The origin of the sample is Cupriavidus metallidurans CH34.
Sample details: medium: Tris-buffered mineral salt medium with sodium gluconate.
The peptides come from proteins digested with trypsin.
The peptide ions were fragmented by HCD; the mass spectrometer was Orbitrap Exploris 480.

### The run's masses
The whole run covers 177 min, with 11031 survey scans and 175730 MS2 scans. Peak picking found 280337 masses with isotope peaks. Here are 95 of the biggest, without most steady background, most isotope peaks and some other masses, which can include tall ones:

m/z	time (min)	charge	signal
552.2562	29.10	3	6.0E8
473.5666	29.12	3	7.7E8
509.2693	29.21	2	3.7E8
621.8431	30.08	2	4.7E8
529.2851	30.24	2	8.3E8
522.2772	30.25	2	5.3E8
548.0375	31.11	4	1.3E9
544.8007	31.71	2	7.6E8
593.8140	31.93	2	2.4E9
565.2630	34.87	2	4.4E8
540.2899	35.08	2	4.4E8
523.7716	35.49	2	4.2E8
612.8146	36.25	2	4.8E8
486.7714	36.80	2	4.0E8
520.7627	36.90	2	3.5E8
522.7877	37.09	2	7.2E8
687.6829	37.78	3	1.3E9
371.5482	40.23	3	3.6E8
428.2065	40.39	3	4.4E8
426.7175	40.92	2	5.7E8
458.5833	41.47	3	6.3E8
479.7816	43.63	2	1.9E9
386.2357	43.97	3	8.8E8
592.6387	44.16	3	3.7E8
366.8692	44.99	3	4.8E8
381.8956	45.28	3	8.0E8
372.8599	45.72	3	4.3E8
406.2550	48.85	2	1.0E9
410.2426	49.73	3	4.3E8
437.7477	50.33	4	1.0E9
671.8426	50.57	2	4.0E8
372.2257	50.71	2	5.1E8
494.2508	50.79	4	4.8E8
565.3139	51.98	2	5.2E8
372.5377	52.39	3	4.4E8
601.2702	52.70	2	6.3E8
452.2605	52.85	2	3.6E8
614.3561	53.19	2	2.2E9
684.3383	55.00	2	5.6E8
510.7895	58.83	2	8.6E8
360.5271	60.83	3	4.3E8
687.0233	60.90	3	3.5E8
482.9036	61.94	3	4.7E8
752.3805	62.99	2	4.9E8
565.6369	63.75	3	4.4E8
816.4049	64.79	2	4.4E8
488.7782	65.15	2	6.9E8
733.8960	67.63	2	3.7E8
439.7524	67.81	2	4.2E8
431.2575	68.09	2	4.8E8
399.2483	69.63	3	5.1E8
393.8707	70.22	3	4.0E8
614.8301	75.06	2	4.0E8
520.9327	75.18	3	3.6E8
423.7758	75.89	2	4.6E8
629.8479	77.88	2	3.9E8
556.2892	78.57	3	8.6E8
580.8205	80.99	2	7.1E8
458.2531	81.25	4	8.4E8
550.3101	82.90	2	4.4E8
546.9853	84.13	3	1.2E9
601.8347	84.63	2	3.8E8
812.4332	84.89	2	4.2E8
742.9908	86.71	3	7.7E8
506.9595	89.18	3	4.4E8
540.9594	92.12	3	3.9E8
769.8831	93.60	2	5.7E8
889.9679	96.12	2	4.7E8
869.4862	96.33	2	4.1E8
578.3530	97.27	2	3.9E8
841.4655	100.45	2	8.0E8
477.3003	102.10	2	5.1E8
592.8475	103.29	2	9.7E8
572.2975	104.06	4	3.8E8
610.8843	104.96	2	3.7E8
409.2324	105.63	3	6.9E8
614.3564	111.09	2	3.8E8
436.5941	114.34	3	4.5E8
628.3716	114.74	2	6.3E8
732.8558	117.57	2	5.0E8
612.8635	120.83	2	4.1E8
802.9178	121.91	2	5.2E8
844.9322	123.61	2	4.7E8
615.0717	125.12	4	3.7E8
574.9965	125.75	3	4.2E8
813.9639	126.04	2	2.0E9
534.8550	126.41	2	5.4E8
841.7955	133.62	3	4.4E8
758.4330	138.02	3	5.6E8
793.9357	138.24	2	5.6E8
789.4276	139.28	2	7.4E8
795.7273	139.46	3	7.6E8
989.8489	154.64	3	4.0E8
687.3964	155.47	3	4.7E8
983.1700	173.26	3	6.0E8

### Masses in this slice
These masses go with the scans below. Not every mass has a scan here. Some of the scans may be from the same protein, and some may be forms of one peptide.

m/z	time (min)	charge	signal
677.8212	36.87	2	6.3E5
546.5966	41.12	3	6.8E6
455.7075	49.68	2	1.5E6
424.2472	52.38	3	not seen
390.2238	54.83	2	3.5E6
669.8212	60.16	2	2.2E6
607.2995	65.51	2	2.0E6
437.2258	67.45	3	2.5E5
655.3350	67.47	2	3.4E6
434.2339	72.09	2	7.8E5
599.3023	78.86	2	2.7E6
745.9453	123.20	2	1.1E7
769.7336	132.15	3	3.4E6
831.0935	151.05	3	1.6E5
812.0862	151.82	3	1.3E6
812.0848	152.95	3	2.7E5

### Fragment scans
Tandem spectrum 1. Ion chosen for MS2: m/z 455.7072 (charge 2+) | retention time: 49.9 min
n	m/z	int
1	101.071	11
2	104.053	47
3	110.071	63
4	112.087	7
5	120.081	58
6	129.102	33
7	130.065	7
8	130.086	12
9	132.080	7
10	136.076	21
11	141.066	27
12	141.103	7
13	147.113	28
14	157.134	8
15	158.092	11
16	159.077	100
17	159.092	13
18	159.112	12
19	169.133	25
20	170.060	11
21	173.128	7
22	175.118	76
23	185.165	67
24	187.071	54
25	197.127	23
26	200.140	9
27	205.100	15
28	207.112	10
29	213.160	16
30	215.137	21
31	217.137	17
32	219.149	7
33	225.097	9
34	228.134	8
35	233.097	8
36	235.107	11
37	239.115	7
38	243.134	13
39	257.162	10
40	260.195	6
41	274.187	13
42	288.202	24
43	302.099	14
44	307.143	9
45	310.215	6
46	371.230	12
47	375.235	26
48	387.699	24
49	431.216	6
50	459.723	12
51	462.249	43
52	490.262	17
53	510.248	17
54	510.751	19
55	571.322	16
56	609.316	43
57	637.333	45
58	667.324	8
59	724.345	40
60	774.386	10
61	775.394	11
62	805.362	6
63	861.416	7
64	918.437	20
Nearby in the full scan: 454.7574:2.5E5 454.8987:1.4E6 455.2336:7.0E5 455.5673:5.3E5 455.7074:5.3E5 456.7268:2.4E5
Match: DADFGMVR
How sure: 98%
Peak annotations: immonium M 104.053 | immonium R-NH3 112.087 | immonium F 120.081 | y1-NH3 158.092 | a2 159.077 | y1 175.118 | b2 187.071 | y2-NH3 257.162 | y2 274.187 | b3 302.099 | y4 462.249 | y5 609.316 | y6 724.345
Further peaks fit a co-eluting peptide: VLMTGSHFDTVR (3+, m/z 454.90): b2 213.160 | y3 375.235 | y4 490.262 | y5 637.333 | y6 774.386 | y7 861.416 | y8 918.437

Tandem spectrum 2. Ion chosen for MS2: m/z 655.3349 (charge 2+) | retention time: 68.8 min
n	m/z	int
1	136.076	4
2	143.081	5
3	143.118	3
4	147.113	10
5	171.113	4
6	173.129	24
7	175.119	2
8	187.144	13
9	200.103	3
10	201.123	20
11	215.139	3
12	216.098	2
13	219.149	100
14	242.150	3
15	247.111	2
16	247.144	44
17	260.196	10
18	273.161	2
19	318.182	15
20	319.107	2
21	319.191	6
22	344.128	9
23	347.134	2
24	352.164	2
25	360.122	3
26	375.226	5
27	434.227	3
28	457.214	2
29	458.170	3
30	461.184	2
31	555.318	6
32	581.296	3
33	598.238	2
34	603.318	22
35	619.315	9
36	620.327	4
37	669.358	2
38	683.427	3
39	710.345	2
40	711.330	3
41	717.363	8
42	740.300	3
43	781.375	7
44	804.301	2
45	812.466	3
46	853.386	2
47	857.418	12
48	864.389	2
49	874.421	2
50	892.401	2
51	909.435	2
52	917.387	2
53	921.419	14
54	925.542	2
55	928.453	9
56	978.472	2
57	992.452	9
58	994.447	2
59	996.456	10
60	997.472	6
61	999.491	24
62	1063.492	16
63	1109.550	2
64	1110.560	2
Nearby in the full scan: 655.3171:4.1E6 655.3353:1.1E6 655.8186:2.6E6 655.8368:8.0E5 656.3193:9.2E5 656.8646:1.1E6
Match: SLISQAEFDTAK
How sure: 99%
Peak annotations: y1 147.113 | a2 173.129 | b2 201.123 | y4 434.227 | y5 581.296 | y11-NH3++ 603.318 | y6 710.345 | y7 781.375 | y8-NH3 892.401 | y8 909.435 | y9 996.456 | y10 1109.550 | y10 isotope 1110.560
Further peaks fit a co-eluting peptide: FVAAGM[Oxidation]NPMDLK (2+, m/z 655.32): b2 247.144 | y2 260.196 | b3 318.182 | y3 375.226 | y6 717.363 | y8 921.419 | y9 992.452 | y10 1063.492

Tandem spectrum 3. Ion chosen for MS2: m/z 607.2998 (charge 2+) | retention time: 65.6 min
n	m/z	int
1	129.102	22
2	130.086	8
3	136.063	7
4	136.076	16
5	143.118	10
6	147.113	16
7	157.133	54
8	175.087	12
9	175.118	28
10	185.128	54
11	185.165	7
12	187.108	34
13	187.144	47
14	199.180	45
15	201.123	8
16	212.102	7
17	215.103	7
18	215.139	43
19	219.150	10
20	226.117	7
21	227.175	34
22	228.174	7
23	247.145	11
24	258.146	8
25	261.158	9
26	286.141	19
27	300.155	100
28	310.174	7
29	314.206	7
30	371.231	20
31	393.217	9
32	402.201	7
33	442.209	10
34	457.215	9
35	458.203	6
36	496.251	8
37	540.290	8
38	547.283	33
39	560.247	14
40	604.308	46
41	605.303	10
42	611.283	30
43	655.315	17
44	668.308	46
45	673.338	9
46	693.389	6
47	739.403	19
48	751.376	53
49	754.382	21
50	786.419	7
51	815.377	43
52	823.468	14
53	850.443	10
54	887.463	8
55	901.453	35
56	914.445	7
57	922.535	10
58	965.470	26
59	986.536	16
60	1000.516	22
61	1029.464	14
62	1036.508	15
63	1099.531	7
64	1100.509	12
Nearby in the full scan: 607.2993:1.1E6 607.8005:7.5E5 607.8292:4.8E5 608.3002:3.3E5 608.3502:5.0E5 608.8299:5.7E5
Match: IADVFGPGM[Oxidation]YK
How sure: 99%
Peak annotations: y1-H2O 129.102 | y1-NH3 130.086 | immonium Y 136.076 | y1 147.113 | a2 157.133 | b2 185.128 | internal GPG 212.102 | internal ADV 286.141 | b3 300.155 | y2 310.174 | y3 457.215 | y5-CH4SO 547.283 | y6-CH4SO 604.308 | y5 611.283 | y6 668.308 | y7-CH4SO 751.376 | y7 815.377 | y8-CH4SO 850.443 | y8 914.445 | y9-CH4SO 965.470 | y9 1029.464 | y10-CH4SO 1036.508 | y10 1100.509

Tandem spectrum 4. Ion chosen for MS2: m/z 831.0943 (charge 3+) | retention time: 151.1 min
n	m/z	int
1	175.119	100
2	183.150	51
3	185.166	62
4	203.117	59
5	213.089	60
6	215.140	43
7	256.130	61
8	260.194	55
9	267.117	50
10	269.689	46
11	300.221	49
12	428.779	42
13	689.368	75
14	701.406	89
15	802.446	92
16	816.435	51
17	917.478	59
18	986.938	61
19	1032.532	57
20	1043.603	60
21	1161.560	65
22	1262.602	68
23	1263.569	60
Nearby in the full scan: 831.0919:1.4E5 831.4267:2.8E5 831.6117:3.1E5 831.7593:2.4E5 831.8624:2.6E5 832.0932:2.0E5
Match: K[Carbamidomethyl]QFIDILQWTEDTDGVLAWR
How sure: 25%
Also possible: [Carbamidomethyl]-KQFIDILQWTEDTDGVLAWR (prob. 10%)
Positional isomers that this scan does not fully resolve.
Peak annotations (best match): y1 175.119 | b5 689.368 | y6 701.406 | b6 802.446 | y7 816.435 | y8 917.478 | b8 1043.603 | y10 1161.560 | y11 1262.602

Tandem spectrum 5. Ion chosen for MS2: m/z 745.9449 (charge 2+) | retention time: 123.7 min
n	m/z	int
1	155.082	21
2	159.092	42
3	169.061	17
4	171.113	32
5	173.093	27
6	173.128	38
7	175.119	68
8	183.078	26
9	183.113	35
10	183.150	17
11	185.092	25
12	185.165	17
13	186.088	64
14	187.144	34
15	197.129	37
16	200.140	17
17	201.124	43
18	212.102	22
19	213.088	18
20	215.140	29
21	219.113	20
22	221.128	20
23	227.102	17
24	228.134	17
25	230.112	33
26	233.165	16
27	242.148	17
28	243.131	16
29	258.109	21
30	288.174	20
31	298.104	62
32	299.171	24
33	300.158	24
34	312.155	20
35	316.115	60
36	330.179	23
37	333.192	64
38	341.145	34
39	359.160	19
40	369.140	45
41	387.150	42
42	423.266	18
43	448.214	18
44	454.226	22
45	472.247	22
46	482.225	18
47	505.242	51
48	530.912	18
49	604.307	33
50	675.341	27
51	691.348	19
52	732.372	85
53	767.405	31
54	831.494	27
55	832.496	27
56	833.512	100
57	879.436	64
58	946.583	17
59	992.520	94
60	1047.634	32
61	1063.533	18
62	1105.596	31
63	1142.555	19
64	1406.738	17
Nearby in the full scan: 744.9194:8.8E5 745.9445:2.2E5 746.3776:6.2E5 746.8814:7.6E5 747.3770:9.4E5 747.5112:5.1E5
Match: LTTQTLPVLTYLK
How sure: 75%
Peak annotations: a2 187.144 | b2-H2O 197.129 | b2 215.140 | y3 423.266 | y7 833.512 | y8 946.583 | y9 1047.634

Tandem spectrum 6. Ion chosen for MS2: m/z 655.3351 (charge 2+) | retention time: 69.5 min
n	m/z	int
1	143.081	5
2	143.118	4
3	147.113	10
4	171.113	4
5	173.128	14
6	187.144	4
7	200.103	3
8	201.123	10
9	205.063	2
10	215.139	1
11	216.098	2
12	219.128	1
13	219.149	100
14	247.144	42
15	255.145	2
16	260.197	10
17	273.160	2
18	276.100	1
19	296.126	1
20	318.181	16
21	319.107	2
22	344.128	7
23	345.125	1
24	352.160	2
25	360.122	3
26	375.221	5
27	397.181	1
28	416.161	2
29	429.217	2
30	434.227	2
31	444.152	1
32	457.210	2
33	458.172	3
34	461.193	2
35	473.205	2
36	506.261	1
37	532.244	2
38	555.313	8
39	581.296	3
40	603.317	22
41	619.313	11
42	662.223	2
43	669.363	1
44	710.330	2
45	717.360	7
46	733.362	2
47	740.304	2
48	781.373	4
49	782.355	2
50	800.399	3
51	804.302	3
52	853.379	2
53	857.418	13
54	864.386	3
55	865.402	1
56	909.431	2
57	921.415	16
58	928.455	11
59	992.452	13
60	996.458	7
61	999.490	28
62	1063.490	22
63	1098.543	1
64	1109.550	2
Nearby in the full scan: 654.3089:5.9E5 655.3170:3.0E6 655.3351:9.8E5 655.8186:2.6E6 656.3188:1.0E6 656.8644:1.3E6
Same precursor as scan 2. The peaks in common include that scan's y1, y4, y5, y6, y7, y8, y9 and y10.
Match: SLISQAEFDTAK
How sure: 99%
Peak annotations: y1 147.113 | a2 173.128 | b2 201.123 | y4 434.227 | y5 581.296 | y11-NH3++ 603.317 | y6 710.330 | y7 781.373 | y8 909.431 | y9 996.458 | y10 1109.550
Further peaks fit a co-eluting peptide: FVAAGM[Oxidation]NPMDLK (2+, m/z 655.32): b2 247.144 | y2 260.197 | b3 318.181 | y3 375.221 | y4 506.261 | y6 717.360 | y8 921.415 | y9 992.452 | y10 1063.490

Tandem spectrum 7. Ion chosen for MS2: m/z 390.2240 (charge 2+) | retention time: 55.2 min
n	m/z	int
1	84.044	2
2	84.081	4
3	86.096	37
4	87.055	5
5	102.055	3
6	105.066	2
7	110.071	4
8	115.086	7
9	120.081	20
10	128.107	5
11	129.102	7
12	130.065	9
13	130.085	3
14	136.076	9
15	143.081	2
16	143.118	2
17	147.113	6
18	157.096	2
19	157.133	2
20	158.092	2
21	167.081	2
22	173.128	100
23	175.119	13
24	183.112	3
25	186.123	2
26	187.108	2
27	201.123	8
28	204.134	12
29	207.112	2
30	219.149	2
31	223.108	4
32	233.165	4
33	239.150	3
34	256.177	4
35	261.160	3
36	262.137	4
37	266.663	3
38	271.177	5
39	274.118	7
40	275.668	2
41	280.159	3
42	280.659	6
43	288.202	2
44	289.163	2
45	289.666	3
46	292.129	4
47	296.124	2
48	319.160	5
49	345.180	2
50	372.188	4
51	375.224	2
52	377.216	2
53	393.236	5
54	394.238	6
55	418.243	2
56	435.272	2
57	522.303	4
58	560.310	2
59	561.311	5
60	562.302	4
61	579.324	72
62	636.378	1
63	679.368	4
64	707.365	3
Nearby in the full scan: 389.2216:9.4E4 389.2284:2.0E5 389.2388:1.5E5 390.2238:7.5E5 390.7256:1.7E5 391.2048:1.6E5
Match: SIGSFIR
How sure: 99%
Peak annotations: immonium L/I 86.096 | immonium F 120.081 | y1-NH3 158.092 | a2 173.128 | y1 175.119 | b2-H2O 183.112 | b2 201.123 | internal FI-CO 233.165 | internal FI 261.160 | y2-NH3 271.177 | internal GSF-H2O 274.118 | y2 288.202 | internal GSF 292.129 | b4 345.180 | y3-NH3 418.243 | y3 435.272 | y4 522.303 | y5-H2O 561.311 | y5-NH3 562.302 | y5 579.324

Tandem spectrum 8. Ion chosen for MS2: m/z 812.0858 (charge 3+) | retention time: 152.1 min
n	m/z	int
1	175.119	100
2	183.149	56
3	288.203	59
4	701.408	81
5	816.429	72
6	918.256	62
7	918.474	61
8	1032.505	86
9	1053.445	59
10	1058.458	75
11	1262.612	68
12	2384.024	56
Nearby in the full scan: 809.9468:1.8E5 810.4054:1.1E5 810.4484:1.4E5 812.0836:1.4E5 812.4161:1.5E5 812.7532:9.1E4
Match: KQFIDILQWTEDTDGVLAWR
How sure: 90%
Peak annotations: y1 175.119 | y6 701.408 | y7 816.429 | y9 1032.505 | y11 1262.612

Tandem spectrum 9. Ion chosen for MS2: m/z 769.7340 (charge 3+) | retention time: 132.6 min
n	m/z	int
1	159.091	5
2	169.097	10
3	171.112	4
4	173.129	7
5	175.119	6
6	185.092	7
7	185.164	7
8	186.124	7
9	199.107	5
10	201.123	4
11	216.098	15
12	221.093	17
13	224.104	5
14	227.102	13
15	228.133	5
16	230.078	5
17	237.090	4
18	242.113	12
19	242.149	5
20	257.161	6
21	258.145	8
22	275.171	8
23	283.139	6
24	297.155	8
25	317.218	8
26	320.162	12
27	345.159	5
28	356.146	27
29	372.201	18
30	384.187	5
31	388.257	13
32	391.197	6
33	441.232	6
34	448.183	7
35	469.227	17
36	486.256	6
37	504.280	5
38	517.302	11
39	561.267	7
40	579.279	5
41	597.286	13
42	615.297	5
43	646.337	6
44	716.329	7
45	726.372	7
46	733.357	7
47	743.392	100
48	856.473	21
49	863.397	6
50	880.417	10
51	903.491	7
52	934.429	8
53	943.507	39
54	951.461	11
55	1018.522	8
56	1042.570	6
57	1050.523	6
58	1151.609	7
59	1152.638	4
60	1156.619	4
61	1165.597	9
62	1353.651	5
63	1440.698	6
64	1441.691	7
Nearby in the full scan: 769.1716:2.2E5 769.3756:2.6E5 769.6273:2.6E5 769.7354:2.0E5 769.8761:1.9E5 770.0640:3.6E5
Match: YGVALDNFAVTNVSLPEELQK
How sure: 99%
Peak annotations: internal VA 171.112 | internal VT-CO 173.129 | internal PE-CO 199.107 | internal VT 201.123 | internal TN 216.098 | b2 221.093 | internal PE 227.102 | internal GVA 228.133 | internal DN 230.078 | internal LQ 242.149 | y2-H2O 257.161 | y2-NH3 258.145 | y2 275.171 | b3 320.162 | internal PEE 356.146 | y6++ 372.201 | y3 388.257 | b4 391.197 | internal DNFA 448.183 | internal LPEE 469.227 | b5 504.280 | y4 517.302 | internal PEELQ 597.286 | y5 646.337 | b7-NH3 716.329 | y6-NH3 726.372 | b7 733.357 | y6 743.392 | y7 856.473 | b8-NH3 863.397 | b8 880.417 | b9-NH3 934.429 | y8 943.507 | b9 951.461 | y9 1042.570 | b10 1050.523 | y10 1156.619

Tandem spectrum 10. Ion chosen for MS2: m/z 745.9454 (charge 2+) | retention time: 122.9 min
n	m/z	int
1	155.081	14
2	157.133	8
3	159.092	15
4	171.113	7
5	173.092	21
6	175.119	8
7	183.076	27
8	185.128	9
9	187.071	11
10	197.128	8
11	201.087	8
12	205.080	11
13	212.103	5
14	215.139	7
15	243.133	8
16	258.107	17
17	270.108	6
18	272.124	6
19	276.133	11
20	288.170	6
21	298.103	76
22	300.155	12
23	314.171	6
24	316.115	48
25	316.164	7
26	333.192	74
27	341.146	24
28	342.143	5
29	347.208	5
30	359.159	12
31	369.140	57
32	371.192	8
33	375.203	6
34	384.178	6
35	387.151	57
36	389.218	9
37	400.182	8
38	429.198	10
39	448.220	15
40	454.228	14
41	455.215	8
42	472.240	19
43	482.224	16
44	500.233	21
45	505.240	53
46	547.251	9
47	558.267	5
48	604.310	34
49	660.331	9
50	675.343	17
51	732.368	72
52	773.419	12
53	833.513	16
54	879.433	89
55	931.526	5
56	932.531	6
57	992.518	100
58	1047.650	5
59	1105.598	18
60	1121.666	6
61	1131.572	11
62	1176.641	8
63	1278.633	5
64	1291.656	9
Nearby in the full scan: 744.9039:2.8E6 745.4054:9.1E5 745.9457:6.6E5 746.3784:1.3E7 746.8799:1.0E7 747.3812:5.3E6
Match: LTTQTLPVLTYLK
How sure: 35%
Peak annotations: b2-H2O 197.128 | b2 215.139 | y7 833.513 | y9 1047.650

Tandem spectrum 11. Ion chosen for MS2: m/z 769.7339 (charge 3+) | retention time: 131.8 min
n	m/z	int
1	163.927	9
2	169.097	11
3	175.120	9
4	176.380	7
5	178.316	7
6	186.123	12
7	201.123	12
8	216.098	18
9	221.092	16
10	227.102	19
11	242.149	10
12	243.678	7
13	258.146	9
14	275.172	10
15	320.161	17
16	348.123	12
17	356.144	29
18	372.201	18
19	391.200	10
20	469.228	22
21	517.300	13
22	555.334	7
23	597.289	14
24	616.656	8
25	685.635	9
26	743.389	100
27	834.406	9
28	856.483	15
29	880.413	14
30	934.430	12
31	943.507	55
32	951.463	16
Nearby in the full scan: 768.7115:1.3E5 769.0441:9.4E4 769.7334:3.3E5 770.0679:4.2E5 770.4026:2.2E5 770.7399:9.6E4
The same precursor as scan 9. The peaks in common include scan 9's b8, b9, y2, y4, y6, y6++, y7 and y8.
Match: YGVALDNFAVTNVSLPEELQK
How sure: 99%
Peak annotations: internal VT 201.123 | internal TN 216.098 | b2 221.092 | internal PE 227.102 | internal LQ 242.149 | y2-NH3 258.146 | y2 275.172 | b3 320.161 | internal PEE 356.144 | y6++ 372.201 | b4 391.200 | internal LPEE 469.228 | y4 517.300 | internal PEELQ 597.289 | y6 743.389 | y7 856.483 | b8 880.413 | b9-NH3 934.430 | y8 943.507 | b9 951.463

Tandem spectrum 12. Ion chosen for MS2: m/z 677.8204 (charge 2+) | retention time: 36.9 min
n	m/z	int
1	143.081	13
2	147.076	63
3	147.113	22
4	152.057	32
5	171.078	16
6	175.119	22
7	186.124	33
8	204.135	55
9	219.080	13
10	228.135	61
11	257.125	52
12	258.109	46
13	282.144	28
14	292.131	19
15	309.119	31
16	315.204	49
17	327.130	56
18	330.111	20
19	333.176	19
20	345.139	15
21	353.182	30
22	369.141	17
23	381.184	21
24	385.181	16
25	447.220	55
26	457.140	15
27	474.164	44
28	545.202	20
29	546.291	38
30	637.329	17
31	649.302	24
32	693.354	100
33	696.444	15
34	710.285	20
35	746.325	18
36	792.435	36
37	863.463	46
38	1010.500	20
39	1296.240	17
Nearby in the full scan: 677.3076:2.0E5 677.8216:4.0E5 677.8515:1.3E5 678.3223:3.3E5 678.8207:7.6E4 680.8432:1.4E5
Match: ESQM[Oxidation]AVFVNEGK
How sure: 99%
Peak annotations: y1 147.113 | y2-H2O 186.124 | y2 204.135 | internal M[Oxidation]A 219.080 | b3-H2O 327.130 | y3 333.176 | b3 345.139 | y4 447.220 | b4-H2O 474.164 | b5-H2O 545.202 | y5 546.291 | y6 693.354 | y7 792.435 | y8 863.463 | y9 1010.500

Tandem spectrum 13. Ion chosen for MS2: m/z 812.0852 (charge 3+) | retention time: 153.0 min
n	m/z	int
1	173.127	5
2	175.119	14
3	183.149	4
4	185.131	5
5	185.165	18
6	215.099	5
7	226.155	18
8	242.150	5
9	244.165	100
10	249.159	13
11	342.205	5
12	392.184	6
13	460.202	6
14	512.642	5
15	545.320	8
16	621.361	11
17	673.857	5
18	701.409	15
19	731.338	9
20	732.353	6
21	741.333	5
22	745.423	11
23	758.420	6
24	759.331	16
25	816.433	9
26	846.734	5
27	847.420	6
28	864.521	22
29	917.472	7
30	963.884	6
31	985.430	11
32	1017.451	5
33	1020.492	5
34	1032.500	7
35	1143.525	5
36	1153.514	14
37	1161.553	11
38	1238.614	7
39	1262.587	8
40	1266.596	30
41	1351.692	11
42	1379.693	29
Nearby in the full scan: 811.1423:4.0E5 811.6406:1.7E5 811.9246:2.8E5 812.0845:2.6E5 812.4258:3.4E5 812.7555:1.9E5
Same precursor as scan 8. Recurring here: that scan's y1, y6, y7, y9 and y11.
Match: KQFIDILQWTEDTDGVLAWR
How sure: 90%
Peak annotations: y1 175.119 | y4 545.320 | y6 701.409 | b6 745.423 | y7 816.433 | y8 917.472 | y9 1032.500 | y10-H2O 1143.525 | y10 1161.553 | y11 1262.587

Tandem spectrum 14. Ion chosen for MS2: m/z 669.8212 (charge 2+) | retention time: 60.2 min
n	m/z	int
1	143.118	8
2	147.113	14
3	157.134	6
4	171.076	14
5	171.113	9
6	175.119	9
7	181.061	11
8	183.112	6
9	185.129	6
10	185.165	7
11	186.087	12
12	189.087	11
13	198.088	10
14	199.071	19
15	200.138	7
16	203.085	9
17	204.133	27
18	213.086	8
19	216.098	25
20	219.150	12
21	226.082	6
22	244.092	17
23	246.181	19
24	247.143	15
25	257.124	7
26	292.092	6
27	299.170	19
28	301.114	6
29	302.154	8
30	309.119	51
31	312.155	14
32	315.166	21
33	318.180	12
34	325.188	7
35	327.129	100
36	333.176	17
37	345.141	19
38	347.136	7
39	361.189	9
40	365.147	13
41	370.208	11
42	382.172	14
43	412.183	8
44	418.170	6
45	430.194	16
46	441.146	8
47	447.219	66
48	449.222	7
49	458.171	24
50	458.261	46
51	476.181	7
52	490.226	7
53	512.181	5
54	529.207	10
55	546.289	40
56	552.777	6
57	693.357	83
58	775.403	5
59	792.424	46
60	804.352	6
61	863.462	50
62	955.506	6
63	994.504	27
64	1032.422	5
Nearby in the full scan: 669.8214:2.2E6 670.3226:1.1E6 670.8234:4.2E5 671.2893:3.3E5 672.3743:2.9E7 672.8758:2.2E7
Compared with scan 12, the neutral mass is about 16.00 Da lighter. Recurring here: that scan's y1, y2, y3, y4, y5, y6, y7 and y8. Shifted by that mass: scan 12's y9 to 994.504.
Match: ESQMAVFVNEGK
How sure: 99%
Peak annotations: internal AV-CO 143.118 | y1 147.113 | internal AV 171.113 | a2 189.087 | internal SQ-H2O 198.088 | b2-H2O 199.071 | internal MA 203.085 | y2 204.133 | internal SQ 216.098 | internal VF-CO 219.150 | internal NE-H2O 226.082 | internal NE 244.092 | internal VF 247.143 | internal NEG 301.114 | internal MAV 302.154 | y3-H2O 315.166 | internal AVF 318.180 | b3-H2O 327.129 | y3 333.176 | b3 345.141 | internal SQM 347.136 | internal FVN 361.189 | y4-NH3 430.194 | y4 447.219 | internal MAVF 449.222 | b4-H2O 458.171 | b4 476.181 | internal FVNE 490.226 | b5-H2O 529.207 | y5 546.289 | y10-H2O++ 552.777 | y6 693.357 | y7-NH3 775.403 | y7 792.424 | y8 863.462 | y9 994.504

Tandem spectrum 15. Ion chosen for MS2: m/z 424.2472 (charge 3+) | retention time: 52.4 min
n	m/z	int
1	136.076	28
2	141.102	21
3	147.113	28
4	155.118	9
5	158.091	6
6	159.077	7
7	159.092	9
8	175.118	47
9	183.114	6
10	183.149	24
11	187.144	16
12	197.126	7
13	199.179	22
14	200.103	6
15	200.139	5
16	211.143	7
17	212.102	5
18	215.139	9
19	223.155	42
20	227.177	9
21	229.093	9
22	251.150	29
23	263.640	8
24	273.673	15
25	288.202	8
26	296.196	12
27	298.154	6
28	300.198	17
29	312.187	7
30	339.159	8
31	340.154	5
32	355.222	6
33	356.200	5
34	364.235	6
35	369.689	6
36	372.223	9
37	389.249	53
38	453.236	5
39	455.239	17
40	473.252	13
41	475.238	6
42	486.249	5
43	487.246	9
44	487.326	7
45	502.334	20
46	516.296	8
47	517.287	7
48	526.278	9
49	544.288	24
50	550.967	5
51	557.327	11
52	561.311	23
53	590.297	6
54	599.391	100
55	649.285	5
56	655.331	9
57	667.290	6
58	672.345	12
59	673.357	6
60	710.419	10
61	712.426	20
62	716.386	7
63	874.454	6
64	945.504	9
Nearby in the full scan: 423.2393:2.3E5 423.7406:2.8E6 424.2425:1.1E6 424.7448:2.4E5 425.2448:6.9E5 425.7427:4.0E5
Match: KWGTAQPITIR
How sure: 99%
Peak annotations: y1-NH3 158.091 | internal GT 159.077 | immonium W 159.092 | y1 175.118 | internal PI-CO 183.149 | internal IT-CO 187.144 | internal IT-H2O 197.126 | internal AQ 200.103 | internal PI 211.143 | internal IT 215.139 | b5-H2O++ 263.640 | y2 288.202 | b2-NH3 298.154 | y5++ 300.198 | y6-H2O++ 355.222 | y3-NH3 372.223 | y3 389.249 | b4-H2O 455.239 | b4 473.252 | y4 502.334 | a5 516.296 | b5-H2O 526.278 | b5 544.288 | y5 599.391 | b6 672.345 | y6-NH3 710.419

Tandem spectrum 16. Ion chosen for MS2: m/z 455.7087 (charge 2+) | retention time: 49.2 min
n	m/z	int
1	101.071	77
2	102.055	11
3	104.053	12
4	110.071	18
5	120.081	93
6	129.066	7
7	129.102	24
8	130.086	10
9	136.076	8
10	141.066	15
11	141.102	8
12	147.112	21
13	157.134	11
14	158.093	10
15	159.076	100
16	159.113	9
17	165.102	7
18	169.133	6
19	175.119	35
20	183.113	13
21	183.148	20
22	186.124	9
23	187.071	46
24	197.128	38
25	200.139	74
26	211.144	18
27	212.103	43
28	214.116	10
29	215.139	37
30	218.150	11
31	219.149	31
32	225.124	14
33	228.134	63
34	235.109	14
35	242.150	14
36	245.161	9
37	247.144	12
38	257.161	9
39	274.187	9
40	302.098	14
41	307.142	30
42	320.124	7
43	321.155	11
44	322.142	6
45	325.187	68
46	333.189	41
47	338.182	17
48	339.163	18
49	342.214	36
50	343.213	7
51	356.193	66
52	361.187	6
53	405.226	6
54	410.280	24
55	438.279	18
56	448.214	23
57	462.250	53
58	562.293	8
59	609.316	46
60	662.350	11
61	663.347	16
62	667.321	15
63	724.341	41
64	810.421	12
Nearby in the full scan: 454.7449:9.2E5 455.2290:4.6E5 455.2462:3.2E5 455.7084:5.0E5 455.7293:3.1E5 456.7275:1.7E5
Same precursor as scan 1. Shared peaks include scan 1's b2, b3, y1, y2, y4, y5 and y6.
Match: DADFGMVR
How sure: 99%
Peak annotations: immonium M 104.053 | immonium F 120.081 | y1-NH3 158.093 | a2 159.076 | y1 175.119 | b2 187.071 | y2-NH3 257.161 | y2 274.187 | b3 302.098 | internal DFG 320.124 | y3 405.226 | y4 462.250 | y5 609.316 | y6 724.341

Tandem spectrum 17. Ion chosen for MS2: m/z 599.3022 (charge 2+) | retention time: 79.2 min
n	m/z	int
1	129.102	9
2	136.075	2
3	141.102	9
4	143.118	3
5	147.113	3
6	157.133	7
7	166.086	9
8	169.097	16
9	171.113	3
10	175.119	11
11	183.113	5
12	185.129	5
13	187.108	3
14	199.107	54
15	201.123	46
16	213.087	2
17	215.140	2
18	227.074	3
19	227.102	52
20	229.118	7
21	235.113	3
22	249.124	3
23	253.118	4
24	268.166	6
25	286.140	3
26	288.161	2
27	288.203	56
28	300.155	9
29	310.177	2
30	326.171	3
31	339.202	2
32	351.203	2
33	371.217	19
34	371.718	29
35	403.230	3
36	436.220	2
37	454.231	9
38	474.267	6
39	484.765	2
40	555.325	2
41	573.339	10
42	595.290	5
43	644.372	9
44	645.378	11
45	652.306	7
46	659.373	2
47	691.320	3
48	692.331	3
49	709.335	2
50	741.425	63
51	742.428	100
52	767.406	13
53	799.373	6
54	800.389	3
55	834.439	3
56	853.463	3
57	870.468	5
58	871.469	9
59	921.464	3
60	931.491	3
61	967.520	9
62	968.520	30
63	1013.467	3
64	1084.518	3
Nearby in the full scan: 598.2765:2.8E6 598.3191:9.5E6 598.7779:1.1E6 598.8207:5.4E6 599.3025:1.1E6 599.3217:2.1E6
Against scan 3, this peptide measures about 16.00 Da lighter. Recurring here: scan 3's b2, b3, y1 and y2. Moved by the same mass: scan 3's y5 to 595.290, y6 to 652.306, y7 to 799.373, y9 to 1013.467, y10 to 1084.518.
Match: IADVFGPGMYK
How sure: 90%
Peak annotations: y1-H2O 129.102 | immonium Y 136.075 | y1 147.113 | a2 157.133 | b2 185.129 | b3 300.155 | y2 310.177 | y5 595.290 | y6 652.306 | y7 799.373 | y9 1013.467 | y10 1084.518
Further peaks fit a co-eluting peptide: DLPEPAVADLR (2+, m/z 598.32): y1 175.119 | b2 229.118 | y2 288.203 | b3 326.171 | y3 403.230 | y4 474.267 | y5 573.339 | y6 644.372 | y7 741.425 | y8 870.468 | y9 967.520

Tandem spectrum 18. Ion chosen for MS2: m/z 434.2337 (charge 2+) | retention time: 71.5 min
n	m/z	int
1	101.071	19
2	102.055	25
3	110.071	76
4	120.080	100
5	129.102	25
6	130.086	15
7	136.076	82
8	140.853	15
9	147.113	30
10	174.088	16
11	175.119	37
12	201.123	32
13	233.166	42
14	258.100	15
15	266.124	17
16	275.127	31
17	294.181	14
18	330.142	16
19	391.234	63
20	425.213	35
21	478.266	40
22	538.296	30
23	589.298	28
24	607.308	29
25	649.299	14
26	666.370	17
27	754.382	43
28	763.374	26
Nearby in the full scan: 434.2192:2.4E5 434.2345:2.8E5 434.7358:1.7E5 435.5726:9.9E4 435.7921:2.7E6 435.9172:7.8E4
Match: LFESPFK
How sure: 99%
Peak annotations: immonium E 102.055 | immonium F 120.080 | y1-H2O 129.102 | y1-NH3 130.086 | y1 147.113 | a2 233.166 | y2 294.181 | y3 391.234 | y4 478.266 | y5-H2O 589.298 | y5 607.308 | y6 754.382

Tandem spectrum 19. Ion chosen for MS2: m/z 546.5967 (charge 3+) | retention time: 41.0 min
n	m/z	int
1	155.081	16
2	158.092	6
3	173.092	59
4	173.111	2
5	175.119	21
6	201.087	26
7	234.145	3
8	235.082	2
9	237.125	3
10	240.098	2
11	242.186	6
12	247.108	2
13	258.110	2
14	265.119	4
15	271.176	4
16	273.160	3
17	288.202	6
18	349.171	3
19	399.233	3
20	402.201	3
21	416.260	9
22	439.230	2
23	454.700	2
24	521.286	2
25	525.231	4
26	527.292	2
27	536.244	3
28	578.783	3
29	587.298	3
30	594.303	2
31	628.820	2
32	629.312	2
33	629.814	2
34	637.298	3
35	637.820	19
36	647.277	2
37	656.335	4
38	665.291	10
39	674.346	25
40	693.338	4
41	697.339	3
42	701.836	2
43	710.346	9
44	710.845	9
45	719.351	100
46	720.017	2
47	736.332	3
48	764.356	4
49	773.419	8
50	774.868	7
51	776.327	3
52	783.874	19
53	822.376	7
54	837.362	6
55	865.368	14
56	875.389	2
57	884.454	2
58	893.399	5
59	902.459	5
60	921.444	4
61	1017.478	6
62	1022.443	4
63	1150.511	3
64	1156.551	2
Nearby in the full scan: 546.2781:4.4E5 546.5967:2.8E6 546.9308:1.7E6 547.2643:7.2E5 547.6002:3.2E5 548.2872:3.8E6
Match: AEYTRDEVEEQLR
How sure: 99%
Peak annotations: y1-NH3 158.092 | a2 173.092 | y1 175.119 | b2 201.087 | internal YT-CO 237.125 | internal EQ-H2O 240.098 | internal YT-H2O 247.108 | internal EQ 258.110 | internal YT 265.119 | y2-NH3 271.176 | y4++ 273.160 | y2 288.202 | y3-NH3 399.233 | y3 416.260 | y4-H2O 527.292 | internal YTRD 536.244 | y9-NH3++ 578.783 | y9++ 587.298 | y10-H2O++ 628.820 | y10-NH3++ 629.312 | y10-NH3++ isotope 629.814 | y10++ 637.820 | y5-H2O 656.335 | y5 674.346 | y11-H2O++ 710.346 | y11-NH3++ 710.845 | y11++ 719.351 | b6 736.332 | y6 773.419 | y12-H2O++ 774.868 | y12++ 783.874 | b7 865.368 | y7-H2O 884.454 | y7 902.459 | y8 1017.478 | y9-NH3 1156.551

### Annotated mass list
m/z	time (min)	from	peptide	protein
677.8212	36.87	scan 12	ESQM[Oxidation]AVFVNEGK	SPFH domain-containing protein (Q1LHP5)
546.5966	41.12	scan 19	AEYTRDEVEEQLR	SPFH domain-containing protein (Q1LHP5)
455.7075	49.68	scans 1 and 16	DADFGMVR	SPFH domain-containing protein (Q1LHP5)
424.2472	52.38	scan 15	KWGTAQPITIR	SPFH domain-containing protein (Q1LHP5)
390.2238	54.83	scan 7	SIGSFIR	SPFH domain-containing protein (Q1LHP5)
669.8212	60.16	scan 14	ESQMAVFVNEGK	SPFH domain-containing protein (Q1LHP5)
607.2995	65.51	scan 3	IADVFGPGM[Oxidation]YK	SPFH domain-containing protein (Q1LHP5)
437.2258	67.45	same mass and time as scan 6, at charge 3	SLISQAEFDTAK	SPFH domain-containing protein (Q1LHP5)
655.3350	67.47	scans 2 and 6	SLISQAEFDTAK	SPFH domain-containing protein (Q1LHP5)
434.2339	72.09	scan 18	LFESPFK	SPFH domain-containing protein (Q1LHP5)
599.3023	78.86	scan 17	IADVFGPGMYK	SPFH domain-containing protein (Q1LHP5)
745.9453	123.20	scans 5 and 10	LTTQTLPVLTYLK (uncertain)	SPFH domain-containing protein (Q1LHP5), if the peptide is right
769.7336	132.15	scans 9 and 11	YGVALDNFAVTNVSLPEELQK	SPFH domain-containing protein (Q1LHP5)
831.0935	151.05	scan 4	K[Carbamidomethyl]QFIDILQWTEDTDGVLAWR (only a guess)	SPFH domain-containing protein (Q1LHP5), if the peptide is right
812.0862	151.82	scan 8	KQFIDILQWTEDTDGVLAWR	SPFH domain-containing protein (Q1LHP5)
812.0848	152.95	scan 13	KQFIDILQWTEDTDGVLAWR	SPFH domain-containing protein (Q1LHP5)

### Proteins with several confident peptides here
- Scans 1, 2, 3, 6, 7, 8, 9, 11, 12, 13, 14, 15, 16, 17, 18 and 19: 10 peptides of SPFH domain-containing protein (Rmet_3459, Q1LHP5). These scans cover residues 2-28, 46-68, 86-92, 107-125, 151-163, 206-226 and 320-331 of its 340 residues. Scans 4, 5 and 10 may belong here too.